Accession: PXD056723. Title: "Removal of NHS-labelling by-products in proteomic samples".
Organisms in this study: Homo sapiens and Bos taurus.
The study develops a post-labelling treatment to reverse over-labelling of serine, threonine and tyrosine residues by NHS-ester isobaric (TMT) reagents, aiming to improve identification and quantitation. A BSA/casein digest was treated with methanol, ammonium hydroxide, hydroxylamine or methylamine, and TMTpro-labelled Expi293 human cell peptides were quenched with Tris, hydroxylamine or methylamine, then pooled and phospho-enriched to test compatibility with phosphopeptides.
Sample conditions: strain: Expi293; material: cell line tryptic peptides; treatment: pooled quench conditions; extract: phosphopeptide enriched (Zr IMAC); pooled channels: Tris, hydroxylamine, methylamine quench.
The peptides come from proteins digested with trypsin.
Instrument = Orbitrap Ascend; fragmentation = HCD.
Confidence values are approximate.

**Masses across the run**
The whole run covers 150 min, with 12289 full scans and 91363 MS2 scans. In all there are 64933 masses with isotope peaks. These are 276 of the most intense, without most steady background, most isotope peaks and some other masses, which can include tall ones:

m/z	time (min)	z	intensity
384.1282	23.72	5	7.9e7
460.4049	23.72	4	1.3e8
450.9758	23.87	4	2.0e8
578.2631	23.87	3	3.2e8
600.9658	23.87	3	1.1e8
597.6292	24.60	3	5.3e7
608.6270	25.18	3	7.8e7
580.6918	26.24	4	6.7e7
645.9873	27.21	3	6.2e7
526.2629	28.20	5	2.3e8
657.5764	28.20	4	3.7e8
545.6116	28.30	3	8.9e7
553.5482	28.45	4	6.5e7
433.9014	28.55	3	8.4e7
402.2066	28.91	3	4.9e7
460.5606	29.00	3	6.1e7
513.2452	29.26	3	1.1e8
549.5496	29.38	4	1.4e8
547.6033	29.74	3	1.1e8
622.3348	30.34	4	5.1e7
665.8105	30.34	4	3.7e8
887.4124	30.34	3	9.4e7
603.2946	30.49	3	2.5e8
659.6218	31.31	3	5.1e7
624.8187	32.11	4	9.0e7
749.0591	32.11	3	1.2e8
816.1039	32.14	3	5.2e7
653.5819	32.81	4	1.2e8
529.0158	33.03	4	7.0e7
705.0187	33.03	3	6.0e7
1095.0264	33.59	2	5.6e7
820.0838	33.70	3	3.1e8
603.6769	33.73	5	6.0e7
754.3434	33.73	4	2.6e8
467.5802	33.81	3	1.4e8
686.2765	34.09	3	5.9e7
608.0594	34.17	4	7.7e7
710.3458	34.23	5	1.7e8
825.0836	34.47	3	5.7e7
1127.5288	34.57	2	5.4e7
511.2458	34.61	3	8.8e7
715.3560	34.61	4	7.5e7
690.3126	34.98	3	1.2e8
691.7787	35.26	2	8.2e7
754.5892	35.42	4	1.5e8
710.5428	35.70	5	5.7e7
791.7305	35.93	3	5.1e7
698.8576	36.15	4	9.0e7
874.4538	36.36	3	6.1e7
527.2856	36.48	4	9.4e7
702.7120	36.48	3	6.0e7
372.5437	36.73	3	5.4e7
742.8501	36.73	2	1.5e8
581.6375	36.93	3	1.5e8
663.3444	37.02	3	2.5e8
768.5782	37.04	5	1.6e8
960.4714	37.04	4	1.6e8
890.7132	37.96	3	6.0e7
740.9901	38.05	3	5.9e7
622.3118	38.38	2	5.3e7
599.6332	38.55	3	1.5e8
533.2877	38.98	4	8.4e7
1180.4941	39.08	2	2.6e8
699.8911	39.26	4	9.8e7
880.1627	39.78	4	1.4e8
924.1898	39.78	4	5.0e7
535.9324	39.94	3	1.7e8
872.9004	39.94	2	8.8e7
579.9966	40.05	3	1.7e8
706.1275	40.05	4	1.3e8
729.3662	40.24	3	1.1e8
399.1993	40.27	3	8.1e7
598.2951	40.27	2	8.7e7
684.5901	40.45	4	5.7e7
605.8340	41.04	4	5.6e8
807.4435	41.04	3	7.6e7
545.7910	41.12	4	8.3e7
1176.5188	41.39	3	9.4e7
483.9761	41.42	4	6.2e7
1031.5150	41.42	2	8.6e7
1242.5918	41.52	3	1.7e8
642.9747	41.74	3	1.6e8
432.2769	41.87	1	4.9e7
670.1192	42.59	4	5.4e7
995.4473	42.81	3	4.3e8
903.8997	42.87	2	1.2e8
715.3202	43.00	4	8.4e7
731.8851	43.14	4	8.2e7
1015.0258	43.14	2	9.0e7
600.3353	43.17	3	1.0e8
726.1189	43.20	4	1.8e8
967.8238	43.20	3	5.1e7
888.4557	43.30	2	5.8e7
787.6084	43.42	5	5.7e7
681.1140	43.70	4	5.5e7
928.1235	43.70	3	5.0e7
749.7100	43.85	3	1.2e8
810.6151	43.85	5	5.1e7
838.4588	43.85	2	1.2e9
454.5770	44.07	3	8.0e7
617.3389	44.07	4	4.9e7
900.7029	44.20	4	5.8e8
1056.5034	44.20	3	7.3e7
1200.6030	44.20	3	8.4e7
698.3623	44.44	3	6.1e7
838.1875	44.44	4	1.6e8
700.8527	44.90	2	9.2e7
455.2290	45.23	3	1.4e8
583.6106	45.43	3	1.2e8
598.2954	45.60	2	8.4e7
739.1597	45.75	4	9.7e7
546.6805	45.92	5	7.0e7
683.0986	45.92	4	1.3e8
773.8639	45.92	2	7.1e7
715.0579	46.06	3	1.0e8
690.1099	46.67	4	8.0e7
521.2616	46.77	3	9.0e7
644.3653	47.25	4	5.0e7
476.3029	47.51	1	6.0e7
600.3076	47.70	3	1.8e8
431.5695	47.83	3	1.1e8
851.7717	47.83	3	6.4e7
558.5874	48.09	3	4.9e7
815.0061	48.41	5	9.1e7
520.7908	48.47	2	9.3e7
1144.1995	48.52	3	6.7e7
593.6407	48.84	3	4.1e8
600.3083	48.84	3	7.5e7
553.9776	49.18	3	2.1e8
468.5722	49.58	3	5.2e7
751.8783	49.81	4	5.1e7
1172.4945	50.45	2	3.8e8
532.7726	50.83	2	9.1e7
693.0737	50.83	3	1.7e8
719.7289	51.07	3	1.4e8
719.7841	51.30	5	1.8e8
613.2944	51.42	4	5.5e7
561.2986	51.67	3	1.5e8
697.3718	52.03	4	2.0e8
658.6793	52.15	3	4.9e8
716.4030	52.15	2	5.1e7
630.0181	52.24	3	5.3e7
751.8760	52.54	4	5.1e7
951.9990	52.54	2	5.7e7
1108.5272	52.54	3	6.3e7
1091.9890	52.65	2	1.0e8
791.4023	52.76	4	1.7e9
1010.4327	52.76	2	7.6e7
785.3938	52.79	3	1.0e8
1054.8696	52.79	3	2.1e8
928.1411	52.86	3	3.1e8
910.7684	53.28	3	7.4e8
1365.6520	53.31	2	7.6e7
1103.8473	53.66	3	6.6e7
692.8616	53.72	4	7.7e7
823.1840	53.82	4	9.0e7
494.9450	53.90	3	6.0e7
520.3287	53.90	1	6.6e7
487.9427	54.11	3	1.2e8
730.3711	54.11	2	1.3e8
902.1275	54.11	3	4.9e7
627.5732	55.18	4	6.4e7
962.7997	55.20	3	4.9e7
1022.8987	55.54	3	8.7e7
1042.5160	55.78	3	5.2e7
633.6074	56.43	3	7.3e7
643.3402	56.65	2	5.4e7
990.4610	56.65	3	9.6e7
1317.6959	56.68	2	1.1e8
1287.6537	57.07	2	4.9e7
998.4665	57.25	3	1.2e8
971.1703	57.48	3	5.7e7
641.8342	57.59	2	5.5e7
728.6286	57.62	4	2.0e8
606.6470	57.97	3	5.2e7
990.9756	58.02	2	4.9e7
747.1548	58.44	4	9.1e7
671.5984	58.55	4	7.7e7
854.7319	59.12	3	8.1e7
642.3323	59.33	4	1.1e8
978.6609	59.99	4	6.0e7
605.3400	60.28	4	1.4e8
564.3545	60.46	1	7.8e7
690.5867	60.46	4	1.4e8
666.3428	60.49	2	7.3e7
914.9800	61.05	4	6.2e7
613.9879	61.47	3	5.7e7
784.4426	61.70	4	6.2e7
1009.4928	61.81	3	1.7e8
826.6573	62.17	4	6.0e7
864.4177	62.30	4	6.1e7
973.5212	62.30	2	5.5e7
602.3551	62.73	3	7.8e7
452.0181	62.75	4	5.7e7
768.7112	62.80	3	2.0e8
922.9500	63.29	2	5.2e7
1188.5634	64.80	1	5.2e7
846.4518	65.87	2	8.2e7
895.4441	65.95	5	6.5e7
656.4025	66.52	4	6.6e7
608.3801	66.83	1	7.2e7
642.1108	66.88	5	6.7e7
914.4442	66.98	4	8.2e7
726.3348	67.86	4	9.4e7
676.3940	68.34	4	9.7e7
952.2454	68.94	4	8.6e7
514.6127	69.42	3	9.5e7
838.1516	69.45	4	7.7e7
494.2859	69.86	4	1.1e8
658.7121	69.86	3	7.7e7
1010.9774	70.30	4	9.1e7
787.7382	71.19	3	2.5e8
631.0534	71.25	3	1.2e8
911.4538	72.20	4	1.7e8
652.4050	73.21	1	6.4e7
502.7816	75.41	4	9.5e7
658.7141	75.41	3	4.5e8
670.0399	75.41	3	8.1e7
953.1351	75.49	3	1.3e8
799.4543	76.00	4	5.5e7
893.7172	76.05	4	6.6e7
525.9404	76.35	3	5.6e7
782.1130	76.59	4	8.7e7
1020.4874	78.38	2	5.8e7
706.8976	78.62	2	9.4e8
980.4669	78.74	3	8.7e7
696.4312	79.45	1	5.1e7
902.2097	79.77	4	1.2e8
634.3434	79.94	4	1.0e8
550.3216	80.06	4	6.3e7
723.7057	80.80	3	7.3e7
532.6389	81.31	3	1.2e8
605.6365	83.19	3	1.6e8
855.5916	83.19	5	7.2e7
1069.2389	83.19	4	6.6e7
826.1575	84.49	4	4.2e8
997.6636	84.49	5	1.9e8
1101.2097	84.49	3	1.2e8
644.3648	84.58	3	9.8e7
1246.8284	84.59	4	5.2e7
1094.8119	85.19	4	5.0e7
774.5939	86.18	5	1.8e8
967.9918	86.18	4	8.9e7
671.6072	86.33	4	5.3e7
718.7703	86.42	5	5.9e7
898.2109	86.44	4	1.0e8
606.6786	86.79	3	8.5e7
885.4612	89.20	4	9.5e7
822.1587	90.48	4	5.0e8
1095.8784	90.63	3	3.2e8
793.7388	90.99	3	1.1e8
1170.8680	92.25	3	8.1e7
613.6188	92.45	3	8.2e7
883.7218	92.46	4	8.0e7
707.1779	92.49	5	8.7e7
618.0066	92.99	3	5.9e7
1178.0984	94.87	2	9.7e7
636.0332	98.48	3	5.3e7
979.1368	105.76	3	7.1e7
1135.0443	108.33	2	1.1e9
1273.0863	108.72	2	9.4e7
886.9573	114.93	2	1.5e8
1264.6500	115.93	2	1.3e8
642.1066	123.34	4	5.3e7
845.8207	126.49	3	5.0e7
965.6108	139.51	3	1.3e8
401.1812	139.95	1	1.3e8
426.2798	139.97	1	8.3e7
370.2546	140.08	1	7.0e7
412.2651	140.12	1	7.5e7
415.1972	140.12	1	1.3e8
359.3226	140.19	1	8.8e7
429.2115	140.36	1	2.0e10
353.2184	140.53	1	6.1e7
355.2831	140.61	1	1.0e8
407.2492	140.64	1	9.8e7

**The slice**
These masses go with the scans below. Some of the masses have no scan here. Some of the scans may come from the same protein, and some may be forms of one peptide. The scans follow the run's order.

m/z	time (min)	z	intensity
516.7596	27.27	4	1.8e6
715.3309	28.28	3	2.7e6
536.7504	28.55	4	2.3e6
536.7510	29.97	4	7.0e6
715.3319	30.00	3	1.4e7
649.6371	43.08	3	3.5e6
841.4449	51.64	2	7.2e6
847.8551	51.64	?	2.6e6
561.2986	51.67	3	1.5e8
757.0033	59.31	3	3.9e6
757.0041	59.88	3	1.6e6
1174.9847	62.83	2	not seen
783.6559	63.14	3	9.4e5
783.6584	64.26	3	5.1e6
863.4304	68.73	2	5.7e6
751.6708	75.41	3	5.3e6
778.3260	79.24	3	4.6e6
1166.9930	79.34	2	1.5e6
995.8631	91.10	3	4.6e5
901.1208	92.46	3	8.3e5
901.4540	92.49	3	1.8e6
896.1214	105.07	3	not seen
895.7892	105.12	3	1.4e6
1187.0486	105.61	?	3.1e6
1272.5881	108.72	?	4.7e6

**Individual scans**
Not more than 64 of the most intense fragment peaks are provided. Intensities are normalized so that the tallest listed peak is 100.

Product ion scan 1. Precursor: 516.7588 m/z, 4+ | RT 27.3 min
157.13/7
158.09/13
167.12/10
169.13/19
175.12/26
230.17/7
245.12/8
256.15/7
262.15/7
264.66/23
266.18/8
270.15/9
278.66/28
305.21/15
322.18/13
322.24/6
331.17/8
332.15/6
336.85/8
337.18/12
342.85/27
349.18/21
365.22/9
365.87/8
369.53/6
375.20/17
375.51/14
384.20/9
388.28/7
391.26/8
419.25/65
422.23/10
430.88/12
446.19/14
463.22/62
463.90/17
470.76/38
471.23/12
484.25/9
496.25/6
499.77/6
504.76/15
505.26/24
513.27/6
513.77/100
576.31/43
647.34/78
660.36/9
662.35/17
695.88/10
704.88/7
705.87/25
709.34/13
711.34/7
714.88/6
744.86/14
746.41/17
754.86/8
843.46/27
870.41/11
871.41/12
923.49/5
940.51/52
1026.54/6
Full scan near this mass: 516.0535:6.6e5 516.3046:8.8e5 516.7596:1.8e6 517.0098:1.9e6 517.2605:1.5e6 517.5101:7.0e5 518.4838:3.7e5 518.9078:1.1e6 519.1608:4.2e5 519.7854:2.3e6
ID: (+304.21)-NHSGSRT(+79.97)PPVALNSSR (80%); (+304.21)-NHSGS(+79.97)RTPPVALNSSR (20%)
The fragments leave the site open.
Source protein: Serine/arginine repetitive matrix protein 2 (SRRM2, Q9UQ35)
Fragment annotation (first sequence):
175.12 → y1
262.15 → y2
349.18 → y3
463.22 → y4
576.31 → y5
647.34 → y6
746.41 → y7
843.46 → y8
422.23 → y8++
940.51 → y9
470.76 → y9++
711.34 → y13++
754.86 → y14++
419.25 → b1
278.66 → b2++
322.18 → b3++
375.51 → b7+++
709.34 → b10++
744.86 → b11++
158.09 → y1-NH3
245.12 → y2-NH3
331.17 → y3-H2O
332.15 → y3-NH3
446.19 → y4-NH3
923.49 → y9-NH3
662.35 → y13-H3PO4++
705.87 → y14-H3PO4++
270.15 → b2-NH3++
1026.54 → b7-H3PO4
513.77 → b7-H3PO4++
660.36 → b10-H3PO4++
695.88 → b11-H3PO4++
391.26 → a1
365.22 → int. PPVA
305.21 → tag ion

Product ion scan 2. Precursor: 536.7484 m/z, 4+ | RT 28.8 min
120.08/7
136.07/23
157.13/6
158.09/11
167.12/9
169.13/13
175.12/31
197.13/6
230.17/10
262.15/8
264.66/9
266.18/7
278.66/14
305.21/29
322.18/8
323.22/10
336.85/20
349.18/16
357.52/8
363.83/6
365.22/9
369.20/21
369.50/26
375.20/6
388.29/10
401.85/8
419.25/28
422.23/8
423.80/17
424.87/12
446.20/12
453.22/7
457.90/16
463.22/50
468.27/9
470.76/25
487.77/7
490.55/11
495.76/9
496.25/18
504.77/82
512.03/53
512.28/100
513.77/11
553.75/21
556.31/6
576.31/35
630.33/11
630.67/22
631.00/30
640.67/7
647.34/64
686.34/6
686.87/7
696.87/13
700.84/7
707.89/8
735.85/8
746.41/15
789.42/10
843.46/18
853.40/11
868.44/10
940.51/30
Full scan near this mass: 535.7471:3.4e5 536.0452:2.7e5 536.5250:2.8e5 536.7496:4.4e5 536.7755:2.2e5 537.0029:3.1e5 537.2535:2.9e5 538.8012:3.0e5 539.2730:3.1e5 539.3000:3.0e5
ID: (+304.21)-NHSGS(+79.97)RT(+79.97)PPVALNSSR (60%); (+304.21)-NHS(+79.97)GSRT(+79.97)PPVALNSSR (30%); (+304.21)-NHS(+79.97)GS(+79.97)RTPPVALNSSR (10%)
The fragments leave the site open.
Source protein: Serine/arginine repetitive matrix protein 2 (SRRM2, Q9UQ35)
Fragment annotation (first sequence):
175.12 → y1
262.15 → y2
349.18 → y3
463.22 → y4
576.31 → y5
647.34 → y6
746.41 → y7
843.46 → y8
422.23 → y8++
940.51 → y9
470.76 → y9++
419.25 → b1
556.31 → b2
278.66 → b2++
322.18 → b3++
158.09 → y1-NH3
446.20 → y4-NH3
512.28 → y10-H3PO4++
553.75 → b7-H3PO4++
735.85 → b11-H3PO4++
169.13 → int. PV-CO
197.13 → int. PV
365.22 → int. PPVA
305.21 → tag ion

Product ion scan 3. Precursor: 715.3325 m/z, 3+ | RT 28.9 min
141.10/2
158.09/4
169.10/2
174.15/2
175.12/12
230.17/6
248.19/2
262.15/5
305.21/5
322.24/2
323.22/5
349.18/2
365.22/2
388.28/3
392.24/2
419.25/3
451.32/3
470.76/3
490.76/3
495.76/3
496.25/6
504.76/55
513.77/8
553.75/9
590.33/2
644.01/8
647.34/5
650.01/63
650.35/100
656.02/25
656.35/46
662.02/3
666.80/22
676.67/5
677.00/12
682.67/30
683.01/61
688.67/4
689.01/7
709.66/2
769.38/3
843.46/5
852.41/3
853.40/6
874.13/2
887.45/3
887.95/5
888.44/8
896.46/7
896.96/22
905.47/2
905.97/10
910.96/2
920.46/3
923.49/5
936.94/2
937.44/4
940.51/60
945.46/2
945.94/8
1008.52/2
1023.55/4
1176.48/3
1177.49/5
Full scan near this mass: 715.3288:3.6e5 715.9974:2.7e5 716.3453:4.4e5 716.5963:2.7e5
ID: (+304.21)-NHS(+79.97)GSRT(+79.97)PPVALNSSR (50%); (+304.21)-NHSGS(+79.97)RT(+79.97)PPVALNSSR (45%)
The fragments leave the site open.
Source protein: Serine/arginine repetitive matrix protein 2 (SRRM2, Q9UQ35)
Fragment annotation (first sequence):
175.12 → y1
262.15 → y2
349.18 → y3
647.34 → y6
843.46 → y8
940.51 → y9
470.76 → y9++
419.25 → b1
158.09 → y1-NH3
923.49 → y9-NH3
1023.55 → y10-H3PO4
590.33 → y11-H3PO4++
769.38 → b5-H3PO4
553.75 → b7-H3PO4++
682.67 → parent-H3PO4+++
709.66 → parent-NH3+++
365.22 → int. PPVA
305.21 → tag ion
683.01 → parent-H3PO4+++ M+1

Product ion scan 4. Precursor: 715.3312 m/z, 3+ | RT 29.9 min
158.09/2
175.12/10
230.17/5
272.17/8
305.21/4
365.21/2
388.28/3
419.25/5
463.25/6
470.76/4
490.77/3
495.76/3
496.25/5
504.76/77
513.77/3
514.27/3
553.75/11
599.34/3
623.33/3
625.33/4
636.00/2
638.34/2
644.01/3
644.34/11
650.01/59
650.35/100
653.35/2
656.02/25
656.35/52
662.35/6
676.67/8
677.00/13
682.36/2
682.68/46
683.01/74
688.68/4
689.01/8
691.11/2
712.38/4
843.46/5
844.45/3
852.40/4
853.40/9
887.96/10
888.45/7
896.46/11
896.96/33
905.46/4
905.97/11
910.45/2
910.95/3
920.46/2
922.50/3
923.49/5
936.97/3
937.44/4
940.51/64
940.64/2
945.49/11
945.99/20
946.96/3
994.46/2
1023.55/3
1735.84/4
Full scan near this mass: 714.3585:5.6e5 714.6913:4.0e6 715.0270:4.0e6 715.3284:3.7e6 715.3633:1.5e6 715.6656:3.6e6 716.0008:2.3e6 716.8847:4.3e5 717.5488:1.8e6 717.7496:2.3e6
ID: (+304.21)-NHS(+79.97)GSRT(+79.97)PPVALNSSR (75%); (+304.21)-NHS(+79.97)GS(+79.97)RTPPVALNSSR (10%)
The fragments leave the site open.
Source protein: Serine/arginine repetitive matrix protein 2 (SRRM2, Q9UQ35)
Fragment annotation (first sequence):
175.12 → y1
843.46 → y8
940.51 → y9
470.76 → y9++
419.25 → b1
158.09 → y1-NH3
922.50 → y9-H2O
923.49 → y9-NH3
1023.55 → y10-H3PO4
662.35 → y13-H3PO4++
625.33 → b3-H3PO4
682.36 → b4-H3PO4
463.25 → b6-H3PO4++
553.75 → b7-H3PO4++
365.21 → int. PPVA
305.21 → tag ion

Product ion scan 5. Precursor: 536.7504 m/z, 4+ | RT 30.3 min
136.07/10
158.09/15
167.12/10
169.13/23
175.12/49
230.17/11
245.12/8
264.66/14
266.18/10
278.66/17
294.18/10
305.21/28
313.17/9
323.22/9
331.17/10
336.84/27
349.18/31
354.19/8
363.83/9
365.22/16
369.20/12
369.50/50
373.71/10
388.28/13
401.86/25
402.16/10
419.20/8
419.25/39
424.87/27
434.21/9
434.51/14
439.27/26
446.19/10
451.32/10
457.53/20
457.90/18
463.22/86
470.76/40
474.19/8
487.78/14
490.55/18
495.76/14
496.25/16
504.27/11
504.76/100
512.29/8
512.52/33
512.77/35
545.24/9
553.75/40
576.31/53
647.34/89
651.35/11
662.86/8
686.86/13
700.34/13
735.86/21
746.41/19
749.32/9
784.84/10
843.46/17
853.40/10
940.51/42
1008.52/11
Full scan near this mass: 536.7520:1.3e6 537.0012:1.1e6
ID: (+304.21)-NHS(+79.97)GSRT(+79.97)PPVALNSSR (65%); (+304.21)-NHS(+79.97)GS(+79.97)RTPPVALNSSR (25%); (+304.21)-NHSGS(+79.97)RT(+79.97)PPVALNSSR (5%)
The fragments leave the site open.
Source protein: Serine/arginine repetitive matrix protein 2 (SRRM2, Q9UQ35)
Fragment annotation (first sequence):
175.12 → y1
349.18 → y3
463.22 → y4
576.31 → y5
647.34 → y6
746.41 → y7
373.71 → y7++
843.46 → y8
940.51 → y9
470.76 → y9++
419.25 → b1
278.66 → b2++
402.16 → b7+++
434.51 → b8+++
749.32 → b10++
784.84 → b11++
158.09 → y1-NH3
245.12 → y2-NH3
331.17 → y3-H2O
446.19 → y4-NH3
313.17 → b3-H3PO4++
553.75 → b7-H3PO4++
700.34 → b10-H3PO4++
735.86 → b11-H3PO4++
294.18 → int. PPV
365.22 → int. PPVA
305.21 → tag ion

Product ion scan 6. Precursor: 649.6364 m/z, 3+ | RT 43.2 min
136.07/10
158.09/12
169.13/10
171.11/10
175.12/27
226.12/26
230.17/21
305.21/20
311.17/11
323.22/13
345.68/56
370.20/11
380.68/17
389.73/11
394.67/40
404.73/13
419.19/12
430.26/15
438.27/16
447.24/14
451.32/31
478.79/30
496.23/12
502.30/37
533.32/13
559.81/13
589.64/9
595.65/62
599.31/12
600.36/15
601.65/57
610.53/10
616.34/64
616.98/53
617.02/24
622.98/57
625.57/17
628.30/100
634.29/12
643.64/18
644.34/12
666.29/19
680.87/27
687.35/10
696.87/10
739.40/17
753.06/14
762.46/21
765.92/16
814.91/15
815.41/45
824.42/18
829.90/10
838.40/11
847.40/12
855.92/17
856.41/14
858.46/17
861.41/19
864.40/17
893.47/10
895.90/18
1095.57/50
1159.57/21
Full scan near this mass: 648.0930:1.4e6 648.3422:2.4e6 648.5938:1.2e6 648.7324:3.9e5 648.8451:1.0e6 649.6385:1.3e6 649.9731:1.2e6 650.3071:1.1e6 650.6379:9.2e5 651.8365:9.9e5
ID: (+304.21)-C(+57.02)RS(+79.97)PGM(+15.99)LEPLGSSR (90%)
Source protein: Serine/arginine repetitive matrix protein 2 (SRRM2, Q9UQ35)
Fragment annotation:
175.12 → y1
616.34 → y6
858.46 → y8
1159.57 → y11
311.17 → b2++
394.67 → b3++
666.29 → b8++
158.09 → y1-NH3
599.31 → y6-NH3
1095.57 → y11-CH4SO
345.68 → b3-H3PO4++
616.98 → parent-H3PO4+++
628.30 → parent-CH4SO+++
643.64 → parent-H2O+++
305.21 → tag ion

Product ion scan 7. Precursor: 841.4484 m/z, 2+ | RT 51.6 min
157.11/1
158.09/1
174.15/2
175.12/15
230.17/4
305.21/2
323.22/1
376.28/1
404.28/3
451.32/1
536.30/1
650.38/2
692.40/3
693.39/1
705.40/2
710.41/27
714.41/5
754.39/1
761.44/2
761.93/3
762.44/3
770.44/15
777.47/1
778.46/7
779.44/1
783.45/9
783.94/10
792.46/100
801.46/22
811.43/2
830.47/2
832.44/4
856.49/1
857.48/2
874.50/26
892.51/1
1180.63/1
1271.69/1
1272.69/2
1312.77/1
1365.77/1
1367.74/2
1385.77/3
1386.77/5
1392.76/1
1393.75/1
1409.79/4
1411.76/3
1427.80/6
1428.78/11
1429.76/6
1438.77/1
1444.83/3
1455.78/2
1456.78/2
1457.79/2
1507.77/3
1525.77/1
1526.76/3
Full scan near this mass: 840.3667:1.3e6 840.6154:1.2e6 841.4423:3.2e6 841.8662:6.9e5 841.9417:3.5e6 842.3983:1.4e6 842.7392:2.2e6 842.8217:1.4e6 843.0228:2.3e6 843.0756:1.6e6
ID: (+304.21)-VSGRTS(+79.97)PPLLDR (90%)
Source protein: Serine/arginine repetitive matrix protein 2 (SRRM2, Q9UQ35)
Fragment annotation:
175.12 → y1
710.41 → y6
404.28 → b1
1392.76 → b10
1507.77 → b11
754.39 → b11++
157.11 → y1-H2O
158.09 → y1-NH3
692.40 → y6-H2O
693.39 → y6-NH3
779.44 → y7-H3PO4
1180.63 → y11-H3PO4
874.50 → b6-H3PO4
1409.79 → b11-H3PO4
705.40 → b11-H3PO4++
376.28 → a1
792.46 → parent-H3PO4++
832.44 → parent-H2O++
536.30 → int. PPLLD
305.21 → tag ion
1393.75 → b10 M+1

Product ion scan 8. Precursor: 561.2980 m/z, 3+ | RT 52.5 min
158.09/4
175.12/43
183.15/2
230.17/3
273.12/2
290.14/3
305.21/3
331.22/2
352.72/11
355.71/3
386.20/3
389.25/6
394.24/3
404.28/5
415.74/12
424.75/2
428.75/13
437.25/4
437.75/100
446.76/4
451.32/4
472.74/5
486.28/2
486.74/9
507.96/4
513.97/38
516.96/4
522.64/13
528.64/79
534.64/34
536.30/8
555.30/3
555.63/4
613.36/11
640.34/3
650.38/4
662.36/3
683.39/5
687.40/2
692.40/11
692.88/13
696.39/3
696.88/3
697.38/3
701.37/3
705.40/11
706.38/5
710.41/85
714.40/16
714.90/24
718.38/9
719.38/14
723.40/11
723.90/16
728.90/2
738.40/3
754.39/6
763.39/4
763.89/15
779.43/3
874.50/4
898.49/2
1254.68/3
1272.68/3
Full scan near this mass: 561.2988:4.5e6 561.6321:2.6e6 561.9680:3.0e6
The same neutral mass as scan 7, in a different charge state. Shared peaks include that scan's b1, b11++, y1 and y6.
ID: (+304.21)-VSGRTS(+79.97)PPLLDR (60%); (+304.21)-VSGRT(+79.97)SPPLLDR (30%); (+304.21)-VS(+79.97)GRTSPPLLDR (5%)
The fragments leave the site open.
Source protein: Serine/arginine repetitive matrix protein 2 (SRRM2, Q9UQ35)
Fragment annotation (first sequence):
175.12 → y1
290.14 → y2
613.36 → y5
710.41 → y6
355.71 → y6++
404.28 → b1
352.72 → b4++
486.74 → b6++
640.34 → b9++
696.88 → b10++
754.39 → b11++
158.09 → y1-NH3
273.12 → y2-NH3
386.20 → y3-NH3
779.43 → y7-H3PO4
687.40 → b4-NH3
394.24 → b5-H2O++
874.50 → b6-H3PO4
437.75 → b6-H3PO4++
486.28 → b7-H3PO4++
705.40 → b11-H3PO4++
528.64 → parent-H3PO4+++
555.30 → parent-H2O+++
536.30 → int. PPLLD
305.21 → tag ion
555.63 → parent-H2O+++ M+1
697.38 → b10++ M+1

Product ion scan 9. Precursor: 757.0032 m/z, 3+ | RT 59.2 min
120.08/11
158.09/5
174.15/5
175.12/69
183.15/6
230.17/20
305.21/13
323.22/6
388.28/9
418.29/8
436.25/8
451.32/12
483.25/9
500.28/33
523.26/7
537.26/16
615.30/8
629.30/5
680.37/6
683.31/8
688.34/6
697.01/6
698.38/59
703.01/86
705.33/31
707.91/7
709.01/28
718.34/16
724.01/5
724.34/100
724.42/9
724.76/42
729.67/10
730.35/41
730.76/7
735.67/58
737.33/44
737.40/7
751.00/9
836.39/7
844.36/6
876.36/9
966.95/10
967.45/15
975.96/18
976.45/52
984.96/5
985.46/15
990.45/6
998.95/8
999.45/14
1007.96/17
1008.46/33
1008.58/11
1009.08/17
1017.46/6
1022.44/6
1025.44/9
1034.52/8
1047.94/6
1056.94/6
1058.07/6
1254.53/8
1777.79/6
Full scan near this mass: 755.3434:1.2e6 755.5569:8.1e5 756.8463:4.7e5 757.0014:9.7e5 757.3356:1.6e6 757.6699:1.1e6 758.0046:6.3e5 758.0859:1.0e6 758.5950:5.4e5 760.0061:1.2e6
ID: (+304.21)-MSC(+57.02)FSRPSM(+15.99)S(+79.97)PTPLDR (98%)
Source protein: Serine/arginine repetitive matrix protein 2 (SRRM2, Q9UQ35)
Fragment annotation:
175.12 → y1
500.28 → y4
698.38 → y6
436.25 → b1
683.31 → b3
537.26 → b6++
629.30 → b8++
1047.94 → b15++
158.09 → y1-NH3
483.25 → y4-NH3
680.37 → y6-H2O
737.33 → b10-H3PO4++
836.39 → b12-H3PO4++
876.36 → b12-H2O++
998.95 → b15-H3PO4++
724.34 → parent-H3PO4+++
735.67 → parent-CH4SO+++
751.00 → parent-H2O+++
120.08 → Imm-F
305.21 → tag ion
999.45 → b15-H3PO4++ M+1

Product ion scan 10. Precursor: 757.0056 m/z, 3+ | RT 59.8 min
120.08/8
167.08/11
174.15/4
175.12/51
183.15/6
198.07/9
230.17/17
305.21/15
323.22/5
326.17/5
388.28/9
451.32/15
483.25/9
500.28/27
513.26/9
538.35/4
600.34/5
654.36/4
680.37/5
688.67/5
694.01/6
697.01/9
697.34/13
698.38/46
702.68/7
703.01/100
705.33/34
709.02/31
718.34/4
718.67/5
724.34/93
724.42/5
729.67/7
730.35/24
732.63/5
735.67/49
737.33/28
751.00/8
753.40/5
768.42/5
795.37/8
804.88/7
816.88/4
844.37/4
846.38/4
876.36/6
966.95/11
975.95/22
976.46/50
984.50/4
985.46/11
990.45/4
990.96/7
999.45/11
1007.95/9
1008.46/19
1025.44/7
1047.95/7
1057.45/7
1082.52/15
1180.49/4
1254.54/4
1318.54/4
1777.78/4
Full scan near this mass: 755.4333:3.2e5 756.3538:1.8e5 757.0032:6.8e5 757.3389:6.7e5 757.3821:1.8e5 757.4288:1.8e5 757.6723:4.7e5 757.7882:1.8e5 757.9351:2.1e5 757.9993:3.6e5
Same precursor as scan 9. A modification may sit on another residue here, which would move the fragments between the two sites. The peaks in common include that scan's b15++, y1, y4 and y6.
ID: (+304.21)-M(+15.99)SC(+57.02)FSRPSMS(+79.97)PTPLDR (95%)
Source protein: Serine/arginine repetitive matrix protein 2 (SRRM2, Q9UQ35)
Fragment annotation:
175.12 → y1
500.28 → y4
698.38 → y6
1180.49 → y10
846.38 → b4
990.45 → b14++
1047.95 → b15++
483.25 → y4-NH3
680.37 → y6-H2O
985.46 → y9-H3PO4
1082.52 → y10-H3PO4
816.88 → y14-H3PO4++
737.33 → b10-H3PO4++
876.36 → b12-H2O++
724.34 → parent-H3PO4+++
735.67 → parent-CH4SO+++
751.00 → parent-H2O+++
326.17 → int. PLD
120.08 → Imm-F
305.21 → tag ion
990.96 → b14++ M+1

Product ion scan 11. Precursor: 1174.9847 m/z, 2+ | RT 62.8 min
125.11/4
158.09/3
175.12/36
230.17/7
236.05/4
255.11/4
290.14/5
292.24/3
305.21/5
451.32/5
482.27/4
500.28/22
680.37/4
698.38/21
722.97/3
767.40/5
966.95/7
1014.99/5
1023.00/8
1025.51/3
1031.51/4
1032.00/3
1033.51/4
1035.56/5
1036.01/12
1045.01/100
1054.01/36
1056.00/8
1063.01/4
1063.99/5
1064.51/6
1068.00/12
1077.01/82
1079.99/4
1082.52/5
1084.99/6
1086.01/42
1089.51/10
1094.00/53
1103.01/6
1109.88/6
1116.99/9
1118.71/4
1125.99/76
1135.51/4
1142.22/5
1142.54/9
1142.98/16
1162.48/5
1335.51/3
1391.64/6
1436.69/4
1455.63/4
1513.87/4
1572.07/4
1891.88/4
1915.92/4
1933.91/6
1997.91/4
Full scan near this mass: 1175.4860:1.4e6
ID: (+304.21)-M(+15.99)SC(+57.02)FSRPS(+79.97)MS(+79.97)PTPLDR (35%); (+304.21)-M(+15.99)S(+79.97)C(+57.02)FSRPSMS(+79.97)PTPLDR (30%); (+304.21)-M(+15.99)SC(+57.02)FS(+79.97)RPSMS(+79.97)PTPLDR (25%)
The fragments leave the site open.
Source protein: Serine/arginine repetitive matrix protein 2 (SRRM2, Q9UQ35)
Fragment annotation (first sequence):
175.12 → y1
290.14 → y2
500.28 → y4
698.38 → y6
1089.51 → b6
158.09 → y1-NH3
482.27 → y4-H2O
680.37 → y6-H2O
767.40 → y7-H3PO4
1162.48 → y10-H3PO4
1025.51 → b6-CH4SO
1125.99 → parent-H3PO4++
1142.98 → parent-CH4SO++
305.21 → tag ion

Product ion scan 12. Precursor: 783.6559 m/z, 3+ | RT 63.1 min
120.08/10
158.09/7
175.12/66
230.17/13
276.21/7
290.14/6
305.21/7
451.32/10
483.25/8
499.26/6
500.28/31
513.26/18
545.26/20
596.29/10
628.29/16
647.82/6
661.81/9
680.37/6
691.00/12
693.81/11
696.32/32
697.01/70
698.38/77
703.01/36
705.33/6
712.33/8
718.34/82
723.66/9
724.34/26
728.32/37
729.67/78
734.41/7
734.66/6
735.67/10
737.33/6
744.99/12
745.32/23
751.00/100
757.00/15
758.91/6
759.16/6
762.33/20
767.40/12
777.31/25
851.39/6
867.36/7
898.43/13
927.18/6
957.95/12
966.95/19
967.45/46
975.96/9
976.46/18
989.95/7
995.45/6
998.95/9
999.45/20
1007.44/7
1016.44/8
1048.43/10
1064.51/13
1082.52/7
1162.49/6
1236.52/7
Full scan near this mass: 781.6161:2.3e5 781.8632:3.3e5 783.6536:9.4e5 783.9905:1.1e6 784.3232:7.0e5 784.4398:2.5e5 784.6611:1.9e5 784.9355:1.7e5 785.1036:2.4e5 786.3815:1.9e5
ID: (+304.21)-M(+15.99)SC(+57.02)FSRPS(+79.97)MS(+79.97)PTPLDR (40%); (+304.21)-M(+15.99)S(+79.97)C(+57.02)FSRPSMS(+79.97)PTPLDR (40%); (+304.21)-M(+15.99)SC(+57.02)FS(+79.97)RPSMS(+79.97)PTPLDR (10%)
The fragments leave the site open.
Source protein: Serine/arginine repetitive matrix protein 2 (SRRM2, Q9UQ35)
Fragment annotation (first sequence):
175.12 → y1
290.14 → y2
500.28 → y4
698.38 → y6
545.26 → b6++
158.09 → y1-NH3
483.25 → y4-NH3
680.37 → y6-H2O
767.40 → y7-H3PO4
898.43 → y8-H3PO4
1162.49 → y10-H3PO4
628.29 → b8-H3PO4++
693.81 → b9-H3PO4++
777.31 → b10-H3PO4++
751.00 → parent-H3PO4+++
762.33 → parent-CH4SO+++
120.08 → Imm-F
305.21 → tag ion

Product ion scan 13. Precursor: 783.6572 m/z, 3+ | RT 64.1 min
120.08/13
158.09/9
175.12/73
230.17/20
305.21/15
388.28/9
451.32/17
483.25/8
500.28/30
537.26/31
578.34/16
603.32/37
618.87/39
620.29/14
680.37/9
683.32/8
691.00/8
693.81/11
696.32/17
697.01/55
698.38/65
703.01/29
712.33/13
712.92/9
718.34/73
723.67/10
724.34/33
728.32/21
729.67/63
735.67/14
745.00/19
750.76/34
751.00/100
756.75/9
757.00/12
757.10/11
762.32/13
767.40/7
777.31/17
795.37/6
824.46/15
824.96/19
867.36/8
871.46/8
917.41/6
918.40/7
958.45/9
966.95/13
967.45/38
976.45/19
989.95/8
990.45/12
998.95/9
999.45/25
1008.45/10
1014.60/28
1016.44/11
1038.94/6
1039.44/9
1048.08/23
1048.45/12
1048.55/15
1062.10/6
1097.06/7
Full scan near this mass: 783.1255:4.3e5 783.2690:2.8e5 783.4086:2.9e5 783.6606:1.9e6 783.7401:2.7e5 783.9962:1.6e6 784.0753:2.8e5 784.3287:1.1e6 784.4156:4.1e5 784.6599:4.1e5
Relative to scan 10, the neutral mass is about 79.95 Da heavier. Recurring here: that scan's y1, y4 and y6.
ID: (+304.21)-MSC(+57.02)FSRPS(+79.97)M(+15.99)S(+79.97)PTPLDR (98%)
Source protein: Serine/arginine repetitive matrix protein 2 (SRRM2, Q9UQ35)
Fragment annotation:
175.12 → y1
500.28 → y4
698.38 → y6
683.32 → b3
917.41 → b5
537.26 → b6++
158.09 → y1-NH3
483.25 → y4-NH3
680.37 → y6-H2O
767.40 → y7-H3PO4
620.29 → b8-H3PO4++
693.81 → b9-H3PO4++
777.31 → b10-H3PO4++
1038.94 → b15-H3PO4++
751.00 → parent-H3PO4+++
762.32 → parent-CH4SO+++
120.08 → Imm-F
305.21 → tag ion
1039.44 → b15-H3PO4++ M+1

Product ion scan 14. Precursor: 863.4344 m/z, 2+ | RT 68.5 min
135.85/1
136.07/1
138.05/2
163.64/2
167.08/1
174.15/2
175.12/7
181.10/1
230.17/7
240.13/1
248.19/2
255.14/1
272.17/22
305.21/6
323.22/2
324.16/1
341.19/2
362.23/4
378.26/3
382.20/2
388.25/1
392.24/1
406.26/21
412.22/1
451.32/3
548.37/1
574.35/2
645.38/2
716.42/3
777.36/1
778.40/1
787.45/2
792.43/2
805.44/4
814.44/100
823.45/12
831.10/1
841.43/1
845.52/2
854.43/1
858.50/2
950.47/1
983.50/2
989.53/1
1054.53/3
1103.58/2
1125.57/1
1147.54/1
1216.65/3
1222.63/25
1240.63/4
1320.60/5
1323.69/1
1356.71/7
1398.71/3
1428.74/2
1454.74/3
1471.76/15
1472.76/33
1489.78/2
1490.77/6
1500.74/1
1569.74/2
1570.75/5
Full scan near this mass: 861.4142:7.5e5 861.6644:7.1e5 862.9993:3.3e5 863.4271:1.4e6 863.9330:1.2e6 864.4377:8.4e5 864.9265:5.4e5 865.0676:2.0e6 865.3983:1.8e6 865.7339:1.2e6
ID: (+304.21)-TPAAAAAMNLAS(+79.97)PR (99%)
Source protein: Serine/arginine repetitive matrix protein 2 (SRRM2, Q9UQ35)
Fragment annotation:
175.12 → y1
272.17 → y2
1320.60 → y13
406.26 → b1
574.35 → b3
645.38 → b4
716.42 → b5
787.45 → b6
858.50 → b7
989.53 → b8
1103.58 → b9
1216.65 → b10
255.14 → y2-NH3
341.19 → y3-H3PO4
412.22 → y4-H3PO4
841.43 → y8-H3PO4
983.50 → y10-H3PO4
1054.53 → y11-H3PO4
1125.57 → y12-H3PO4
1222.63 → y13-H3PO4
1356.71 → b12-H3PO4
378.26 → a1
814.44 → parent-H3PO4++
854.43 → parent-H2O++
240.13 → int. PAA
382.20 → int. PAAAA
305.21 → tag ion

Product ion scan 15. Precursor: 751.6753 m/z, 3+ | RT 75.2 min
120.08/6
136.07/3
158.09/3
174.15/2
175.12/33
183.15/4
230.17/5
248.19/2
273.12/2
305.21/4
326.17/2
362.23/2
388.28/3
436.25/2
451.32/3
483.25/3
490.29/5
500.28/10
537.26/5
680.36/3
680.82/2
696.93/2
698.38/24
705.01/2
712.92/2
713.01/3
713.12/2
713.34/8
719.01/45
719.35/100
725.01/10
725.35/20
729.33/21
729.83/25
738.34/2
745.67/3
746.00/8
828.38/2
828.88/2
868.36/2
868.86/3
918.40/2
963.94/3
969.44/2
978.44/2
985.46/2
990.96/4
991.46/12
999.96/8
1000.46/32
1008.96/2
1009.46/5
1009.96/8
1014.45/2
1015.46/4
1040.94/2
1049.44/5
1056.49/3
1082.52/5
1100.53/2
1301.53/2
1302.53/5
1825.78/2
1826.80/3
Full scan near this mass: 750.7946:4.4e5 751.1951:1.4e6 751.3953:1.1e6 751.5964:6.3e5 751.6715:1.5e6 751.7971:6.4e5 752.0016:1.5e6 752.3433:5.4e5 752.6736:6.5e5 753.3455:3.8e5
Relative to scan 9, the neutral mass is about 15.98 Da lighter. Recurring here: scan 9's b1, b6++, y1, y4 and y6.
ID: (+304.21)-MSC(+57.02)FSRPSMS(+79.97)PTPLDR (85%); (+304.21)-MSC(+57.02)FSRPS(+79.97)MSPTPLDR (5%)
The fragments leave the site open.
Source protein: Serine/arginine repetitive matrix protein 2 (SRRM2, Q9UQ35)
Fragment annotation (first sequence):
175.12 → y1
500.28 → y4
698.38 → y6
436.25 → b1
537.26 → b6++
158.09 → y1-NH3
273.12 → y2-NH3
483.25 → y4-NH3
680.36 → y6-H2O
1082.52 → y10-H3PO4
1056.49 → b6-NH3
729.33 → b10-H3PO4++
828.38 → b12-H3PO4++
868.36 → b12-H2O++
990.96 → b15-H3PO4++
719.01 → parent-H3PO4+++
745.67 → parent-H2O+++
746.00 → parent-NH3+++
326.17 → int. PLD
120.08 → Imm-F
305.21 → tag ion
719.35 → parent-H3PO4+++ M+1
729.83 → b10-H3PO4++ M+1
828.88 → b12-H3PO4++ M+1
868.86 → b12-H2O++ M+1

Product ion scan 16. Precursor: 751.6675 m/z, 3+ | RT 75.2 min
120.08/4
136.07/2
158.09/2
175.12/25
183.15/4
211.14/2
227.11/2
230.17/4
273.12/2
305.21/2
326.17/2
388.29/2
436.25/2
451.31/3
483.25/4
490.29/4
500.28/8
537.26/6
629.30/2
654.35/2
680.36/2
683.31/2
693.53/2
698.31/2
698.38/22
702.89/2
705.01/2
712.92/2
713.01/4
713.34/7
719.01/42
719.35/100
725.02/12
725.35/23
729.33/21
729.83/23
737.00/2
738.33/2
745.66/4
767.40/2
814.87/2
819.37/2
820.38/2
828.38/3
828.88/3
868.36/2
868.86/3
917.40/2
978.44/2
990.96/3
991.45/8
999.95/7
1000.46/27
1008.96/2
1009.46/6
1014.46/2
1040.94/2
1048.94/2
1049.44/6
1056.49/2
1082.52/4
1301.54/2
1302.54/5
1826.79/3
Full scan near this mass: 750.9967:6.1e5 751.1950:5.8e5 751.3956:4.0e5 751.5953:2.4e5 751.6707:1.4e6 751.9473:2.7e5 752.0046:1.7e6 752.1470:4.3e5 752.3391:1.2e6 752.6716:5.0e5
Same precursor as scan 15 and at about the same time. The peaks in common include scan 15's b1, b6++, y1, y4 and y6.
ID: (+304.21)-MSC(+57.02)FSRPSMS(+79.97)PTPLDR (98%)
Source protein: Serine/arginine repetitive matrix protein 2 (SRRM2, Q9UQ35)
Fragment annotation:
175.12 → y1
500.28 → y4
698.38 → y6
436.25 → b1
683.31 → b3
917.40 → b5
537.26 → b6++
629.30 → b8++
158.09 → y1-NH3
273.12 → y2-NH3
483.25 → y4-NH3
680.36 → y6-H2O
767.40 → y7-H3PO4
1082.52 → y10-H3PO4
1056.49 → b6-NH3
729.33 → b10-H3PO4++
828.38 → b12-H3PO4++
868.36 → b12-H2O++
990.96 → b15-H3PO4++
719.01 → parent-H3PO4+++
745.66 → parent-H2O+++
326.17 → int. PLD
120.08 → Imm-F
305.21 → tag ion
719.35 → parent-H3PO4+++ M+1
729.83 → b10-H3PO4++ M+1
828.88 → b12-H3PO4++ M+1
868.86 → b12-H2O++ M+1

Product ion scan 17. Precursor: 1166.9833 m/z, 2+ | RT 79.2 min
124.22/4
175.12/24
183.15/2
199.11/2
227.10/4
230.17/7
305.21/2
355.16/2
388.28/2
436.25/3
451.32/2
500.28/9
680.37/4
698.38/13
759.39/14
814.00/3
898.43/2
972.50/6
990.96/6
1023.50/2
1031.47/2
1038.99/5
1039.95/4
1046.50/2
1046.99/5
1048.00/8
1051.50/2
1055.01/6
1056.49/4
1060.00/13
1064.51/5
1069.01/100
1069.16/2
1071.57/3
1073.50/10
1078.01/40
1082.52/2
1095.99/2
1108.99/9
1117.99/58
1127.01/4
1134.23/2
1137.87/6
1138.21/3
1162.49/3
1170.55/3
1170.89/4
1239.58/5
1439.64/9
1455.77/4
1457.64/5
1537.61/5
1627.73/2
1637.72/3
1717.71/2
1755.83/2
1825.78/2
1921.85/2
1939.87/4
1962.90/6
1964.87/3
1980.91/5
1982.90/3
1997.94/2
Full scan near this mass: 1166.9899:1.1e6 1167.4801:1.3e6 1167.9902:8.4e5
Against scan 15, the neutral mass is about 79.95 Da heavier. The peaks in common include that scan's b1, y1, y4 and y6.
ID: (+304.21)-MSC(+57.02)FSRPS(+79.97)MS(+79.97)PTPLDR (85%)
Source protein: Serine/arginine repetitive matrix protein 2 (SRRM2, Q9UQ35)
Fragment annotation:
175.12 → y1
500.28 → y4
698.38 → y6
436.25 → b1
1073.50 → b6
680.37 → y6-H2O
898.43 → y8-H3PO4
1162.49 → y10-H3PO4
1056.49 → b6-NH3
1239.58 → b8-H3PO4
1537.61 → b10-H3PO4
1117.99 → parent-H3PO4++
305.21 → tag ion

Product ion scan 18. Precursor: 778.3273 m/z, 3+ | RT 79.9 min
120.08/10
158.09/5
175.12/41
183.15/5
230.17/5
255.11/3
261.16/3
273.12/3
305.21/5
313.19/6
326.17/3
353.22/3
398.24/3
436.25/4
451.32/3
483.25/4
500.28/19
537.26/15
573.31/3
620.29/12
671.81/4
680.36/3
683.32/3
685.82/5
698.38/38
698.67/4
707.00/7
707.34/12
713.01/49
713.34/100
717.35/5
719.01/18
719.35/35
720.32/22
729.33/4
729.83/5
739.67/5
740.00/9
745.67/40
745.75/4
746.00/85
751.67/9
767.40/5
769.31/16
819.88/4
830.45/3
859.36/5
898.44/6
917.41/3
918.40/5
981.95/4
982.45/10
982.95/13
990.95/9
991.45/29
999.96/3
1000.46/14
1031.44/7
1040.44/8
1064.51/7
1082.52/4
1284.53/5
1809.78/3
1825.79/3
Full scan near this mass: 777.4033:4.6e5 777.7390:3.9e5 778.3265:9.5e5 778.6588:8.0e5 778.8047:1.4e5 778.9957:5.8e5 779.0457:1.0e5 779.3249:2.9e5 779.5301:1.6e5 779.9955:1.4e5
Same neutral mass as scan 17, at another charge. The peaks in common include scan 17's b1, y1, y4 and y6.
ID: (+304.21)-MSC(+57.02)FSRPS(+79.97)MS(+79.97)PTPLDR (90%); (+304.21)-MSC(+57.02)FS(+79.97)RPSMS(+79.97)PTPLDR (10%)
The fragments leave the site open.
Source protein: Serine/arginine repetitive matrix protein 2 (SRRM2, Q9UQ35)
Fragment annotation (first sequence):
175.12 → y1
500.28 → y4
698.38 → y6
436.25 → b1
683.32 → b3
917.41 → b5
537.26 → b6++
158.09 → y1-NH3
273.12 → y2-NH3
483.25 → y4-NH3
680.36 → y6-H2O
767.40 → y7-H3PO4
898.44 → y8-H3PO4
620.29 → b8-H3PO4++
685.82 → b9-H3PO4++
769.31 → b10-H3PO4++
745.67 → parent-H3PO4+++
326.17 → int. PLD
120.08 → Imm-F
305.21 → tag ion
746.00 → parent-H3PO4+++ M+1

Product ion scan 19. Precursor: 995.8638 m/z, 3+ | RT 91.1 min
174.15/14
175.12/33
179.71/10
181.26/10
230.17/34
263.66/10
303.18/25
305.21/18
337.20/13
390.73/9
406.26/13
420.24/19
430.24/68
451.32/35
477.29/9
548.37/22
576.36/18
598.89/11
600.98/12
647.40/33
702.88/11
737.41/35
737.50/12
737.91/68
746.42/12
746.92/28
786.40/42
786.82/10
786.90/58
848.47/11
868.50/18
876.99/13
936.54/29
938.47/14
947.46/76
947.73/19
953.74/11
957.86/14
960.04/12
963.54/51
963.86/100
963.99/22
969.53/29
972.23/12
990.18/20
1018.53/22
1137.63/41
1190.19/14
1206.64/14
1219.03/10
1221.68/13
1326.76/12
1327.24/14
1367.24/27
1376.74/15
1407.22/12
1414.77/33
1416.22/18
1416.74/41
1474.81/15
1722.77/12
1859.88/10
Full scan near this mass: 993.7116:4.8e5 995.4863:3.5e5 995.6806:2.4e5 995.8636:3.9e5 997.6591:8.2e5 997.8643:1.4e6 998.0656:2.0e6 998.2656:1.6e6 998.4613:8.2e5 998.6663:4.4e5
ID: (+304.21)-TAVAPSAVNLADPRT(+79.97)PTAPAVNLAGAR (90%)
Source protein: Serine/arginine repetitive matrix protein 2 (SRRM2, Q9UQ35)
Fragment annotation:
175.12 → y1
303.18 → y3
868.50 → y9
1137.63 → y12
786.40 → y15++
406.26 → b1
477.29 → b2
576.36 → b3
647.40 → b4
1414.77 → b12
737.41 → y15-H3PO4++
548.37 → a3
990.18 → parent-NH3+++
305.21 → tag ion
786.90 → y15++ M+1

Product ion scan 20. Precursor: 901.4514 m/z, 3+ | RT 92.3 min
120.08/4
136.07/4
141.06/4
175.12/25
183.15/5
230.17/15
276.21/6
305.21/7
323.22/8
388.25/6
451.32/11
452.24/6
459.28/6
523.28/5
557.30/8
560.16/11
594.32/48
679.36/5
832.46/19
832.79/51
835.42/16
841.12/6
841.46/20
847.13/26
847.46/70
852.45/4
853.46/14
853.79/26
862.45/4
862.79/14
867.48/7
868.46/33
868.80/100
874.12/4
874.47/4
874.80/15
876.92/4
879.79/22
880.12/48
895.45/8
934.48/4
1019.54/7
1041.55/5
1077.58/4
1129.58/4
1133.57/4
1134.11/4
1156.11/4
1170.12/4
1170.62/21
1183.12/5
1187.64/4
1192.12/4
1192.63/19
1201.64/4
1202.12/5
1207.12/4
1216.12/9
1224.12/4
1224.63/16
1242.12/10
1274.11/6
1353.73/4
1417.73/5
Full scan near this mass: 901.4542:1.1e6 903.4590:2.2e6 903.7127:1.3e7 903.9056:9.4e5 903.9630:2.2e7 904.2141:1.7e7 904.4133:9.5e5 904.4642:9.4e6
ID: (+304.21)-M(+15.99)APALSGANLTS(+79.97)PRVPLSAYER as its M+1 isotope (90%)
Source protein: Serine/arginine repetitive matrix protein 2 (SRRM2, Q9UQ35)
Fragment annotation:
175.12 → y1
835.42 → y7
934.48 → y8
1187.64 → y10
594.32 → y10++
452.24 → b1
523.28 → b2
1019.54 → b8
1133.57 → b9
1170.62 → y10-NH3
679.36 → y12-H3PO4++
459.28 → b2-CH4SO
868.46 → parent-H3PO4+++
879.79 → parent-CH4SO+++
895.45 → parent-NH3+++
136.07 → Imm-Y
305.21 → tag ion
868.80 → parent-H3PO4+++ M+1
880.12 → parent-CH4SO+++ M+1

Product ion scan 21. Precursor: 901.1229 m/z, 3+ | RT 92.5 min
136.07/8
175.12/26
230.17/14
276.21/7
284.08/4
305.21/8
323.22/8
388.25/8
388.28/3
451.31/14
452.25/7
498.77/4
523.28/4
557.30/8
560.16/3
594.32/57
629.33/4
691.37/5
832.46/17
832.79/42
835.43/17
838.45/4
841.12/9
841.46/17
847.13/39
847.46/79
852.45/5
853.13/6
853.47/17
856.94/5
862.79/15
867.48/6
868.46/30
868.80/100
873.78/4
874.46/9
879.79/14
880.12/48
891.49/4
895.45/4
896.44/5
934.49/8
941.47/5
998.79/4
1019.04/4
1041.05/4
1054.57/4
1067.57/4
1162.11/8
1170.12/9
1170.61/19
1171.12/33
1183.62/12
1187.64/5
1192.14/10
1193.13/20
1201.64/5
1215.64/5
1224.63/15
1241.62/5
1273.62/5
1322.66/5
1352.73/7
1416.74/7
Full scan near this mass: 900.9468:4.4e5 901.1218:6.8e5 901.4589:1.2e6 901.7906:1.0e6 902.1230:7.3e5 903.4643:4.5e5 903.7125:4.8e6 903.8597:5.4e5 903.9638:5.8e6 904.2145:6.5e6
ID: (+304.21)-M(+15.99)APALSGANLTS(+79.97)PRVPLSAYER (90%)
Source protein: Serine/arginine repetitive matrix protein 2 (SRRM2, Q9UQ35)
Fragment annotation:
175.12 → y1
835.43 → y7
934.49 → y8
1187.64 → y10
594.32 → y10++
452.25 → b1
523.28 → b2
691.37 → b4
891.49 → b6
1170.61 → y10-NH3
856.94 → y16-H3PO4++
1041.05 → y20-H3PO4++
1416.74 → b12-H3PO4
868.46 → parent-H3PO4+++
879.79 → parent-CH4SO+++
136.07 → Imm-Y
305.21 → tag ion

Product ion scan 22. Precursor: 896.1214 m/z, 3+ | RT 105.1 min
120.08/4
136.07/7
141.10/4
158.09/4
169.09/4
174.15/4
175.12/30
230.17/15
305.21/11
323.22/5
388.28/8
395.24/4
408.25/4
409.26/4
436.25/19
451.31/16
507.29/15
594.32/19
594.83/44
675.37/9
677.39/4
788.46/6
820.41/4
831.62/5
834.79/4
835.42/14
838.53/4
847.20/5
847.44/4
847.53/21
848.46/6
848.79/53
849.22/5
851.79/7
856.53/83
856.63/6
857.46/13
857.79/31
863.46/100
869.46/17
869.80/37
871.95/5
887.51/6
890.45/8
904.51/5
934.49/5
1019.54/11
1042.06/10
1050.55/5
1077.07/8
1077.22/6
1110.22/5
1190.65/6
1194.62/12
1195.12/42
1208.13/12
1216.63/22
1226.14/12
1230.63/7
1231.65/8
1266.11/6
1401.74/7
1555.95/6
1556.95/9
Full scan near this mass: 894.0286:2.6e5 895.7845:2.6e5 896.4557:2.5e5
ID: (+304.21)-MAPALS(+79.97)GANLTSPRVPLSAYER as its M+1 isotope (45%); (+304.21)-MAPALSGANLTS(+79.97)PRVPLSAYER as its M+1 isotope (35%)
The fragments leave the site open.
Source protein: Serine/arginine repetitive matrix protein 2 (SRRM2, Q9UQ35), if the peptide is right
Fragment annotation (first sequence):
175.12 → y1
835.42 → y7
934.49 → y8
594.32 → y10++
436.25 → b1
507.29 → b2
675.37 → b4
788.46 → b5
158.09 → y1-NH3
408.25 → a1
136.07 → Imm-Y
305.21 → tag ion
594.83 → y10++ M+1

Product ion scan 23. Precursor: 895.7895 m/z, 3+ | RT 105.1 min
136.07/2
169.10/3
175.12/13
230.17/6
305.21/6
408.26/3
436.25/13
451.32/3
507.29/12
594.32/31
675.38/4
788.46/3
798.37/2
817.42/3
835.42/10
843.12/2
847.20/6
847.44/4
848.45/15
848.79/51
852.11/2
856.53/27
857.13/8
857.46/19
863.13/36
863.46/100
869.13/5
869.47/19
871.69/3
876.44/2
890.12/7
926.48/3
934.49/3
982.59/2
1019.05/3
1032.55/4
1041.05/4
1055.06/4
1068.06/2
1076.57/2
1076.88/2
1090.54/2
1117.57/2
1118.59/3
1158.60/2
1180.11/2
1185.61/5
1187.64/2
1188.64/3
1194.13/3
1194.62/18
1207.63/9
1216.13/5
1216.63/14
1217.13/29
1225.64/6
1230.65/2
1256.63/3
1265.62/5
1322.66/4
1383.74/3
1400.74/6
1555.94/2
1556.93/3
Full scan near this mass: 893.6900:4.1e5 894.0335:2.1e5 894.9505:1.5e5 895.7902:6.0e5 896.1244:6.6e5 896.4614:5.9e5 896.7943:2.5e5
Against scan 21, this peptide measures about 16.00 Da lighter. The peaks in common include that scan's y1, y7, y8, y10 and y10++. Shifted by that mass: that scan's b1 to 436.25, b2 to 507.29, b4 to 675.38.
ID: (+304.21)-MAPALSGANLTS(+79.97)PRVPLSAYER (85%)
Source protein: Serine/arginine repetitive matrix protein 2 (SRRM2, Q9UQ35)
Fragment annotation:
175.12 → y1
835.42 → y7
934.49 → y8
1187.64 → y10
594.32 → y10++
436.25 → b1
507.29 → b2
675.38 → b4
788.46 → b5
876.44 → b14++
817.42 → y7-H2O
1041.05 → y20-H3PO4++
1076.57 → y21-H3PO4++
1400.74 → b12-H3PO4
408.26 → a1
863.13 → parent-H3PO4+++
890.12 → parent-NH3+++
136.07 → Imm-Y
305.21 → tag ion
863.46 → parent-H3PO4+++ M+1
1188.64 → y10 M+1

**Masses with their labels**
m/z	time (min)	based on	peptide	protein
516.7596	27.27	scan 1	(+304.21)-NHSGSRT(+79.97)PPVALNSSR (site uncertain)	SRRM2
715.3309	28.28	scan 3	(+304.21)-NHS(+79.97)GSRT(+79.97)PPVALNSSR (site uncertain)	SRRM2
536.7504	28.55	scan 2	(+304.21)-NHSGS(+79.97)RT(+79.97)PPVALNSSR (site uncertain)	SRRM2
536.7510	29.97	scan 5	(+304.21)-NHS(+79.97)GSRT(+79.97)PPVALNSSR (site uncertain)	SRRM2
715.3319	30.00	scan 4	(+304.21)-NHS(+79.97)GSRT(+79.97)PPVALNSSR (site uncertain)	SRRM2
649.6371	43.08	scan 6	(+304.21)-C(+57.02)RS(+79.97)PGM(+15.99)LEPLGSSR	SRRM2
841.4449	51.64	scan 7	(+304.21)-VSGRTS(+79.97)PPLLDR	SRRM2
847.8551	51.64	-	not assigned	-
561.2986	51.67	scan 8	(+304.21)-VSGRTS(+79.97)PPLLDR (site uncertain)	SRRM2
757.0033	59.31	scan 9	(+304.21)-MSC(+57.02)FSRPSM(+15.99)S(+79.97)PTPLDR	SRRM2
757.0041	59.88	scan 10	(+304.21)-M(+15.99)SC(+57.02)FSRPSMS(+79.97)PTPLDR	SRRM2
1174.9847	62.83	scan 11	(+304.21)-M(+15.99)SC(+57.02)FSRPS(+79.97)MS(+79.97)PTPLDR (site uncertain)	SRRM2
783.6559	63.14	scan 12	(+304.21)-M(+15.99)SC(+57.02)FSRPS(+79.97)MS(+79.97)PTPLDR (site uncertain)	SRRM2
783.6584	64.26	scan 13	(+304.21)-MSC(+57.02)FSRPS(+79.97)M(+15.99)S(+79.97)PTPLDR	SRRM2
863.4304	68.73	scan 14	(+304.21)-TPAAAAAMNLAS(+79.97)PR	SRRM2
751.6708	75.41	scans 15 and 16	(+304.21)-MSC(+57.02)FSRPSMS(+79.97)PTPLDR	SRRM2
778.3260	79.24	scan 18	(+304.21)-MSC(+57.02)FSRPS(+79.97)MS(+79.97)PTPLDR (site uncertain)	SRRM2
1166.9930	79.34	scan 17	(+304.21)-MSC(+57.02)FSRPS(+79.97)MS(+79.97)PTPLDR	SRRM2
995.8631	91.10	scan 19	(+304.21)-TAVAPSAVNLADPRT(+79.97)PTAPAVNLAGAR	SRRM2
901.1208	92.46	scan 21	(+304.21)-M(+15.99)APALSGANLTS(+79.97)PRVPLSAYER	SRRM2
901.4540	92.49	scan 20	(+304.21)-M(+15.99)APALSGANLTS(+79.97)PRVPLSAYER as its M+1 isotope	SRRM2
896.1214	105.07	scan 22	(+304.21)-MAPALS(+79.97)GANLTSPRVPLSAYER as its M+1 isotope (only a guess)	SRRM2, if the peptide is right
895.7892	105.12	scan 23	(+304.21)-MAPALSGANLTS(+79.97)PRVPLSAYER	SRRM2
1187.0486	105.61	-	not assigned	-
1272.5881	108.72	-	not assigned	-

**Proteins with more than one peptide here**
- Scans 1, 2, 3, 4, 5, 6, 7, 8, 9, 10, 11, 12, 13, 14, 15, 16, 17, 18, 19, 20, 21 and 23: 7 peptides of Serine/arginine repetitive matrix protein 2 (SRRM2, Q9UQ35). These scans cover residues 2098-2143, 2261-2301 and 2371-2404 of its 2752 residues. Scan 22 may belong here too.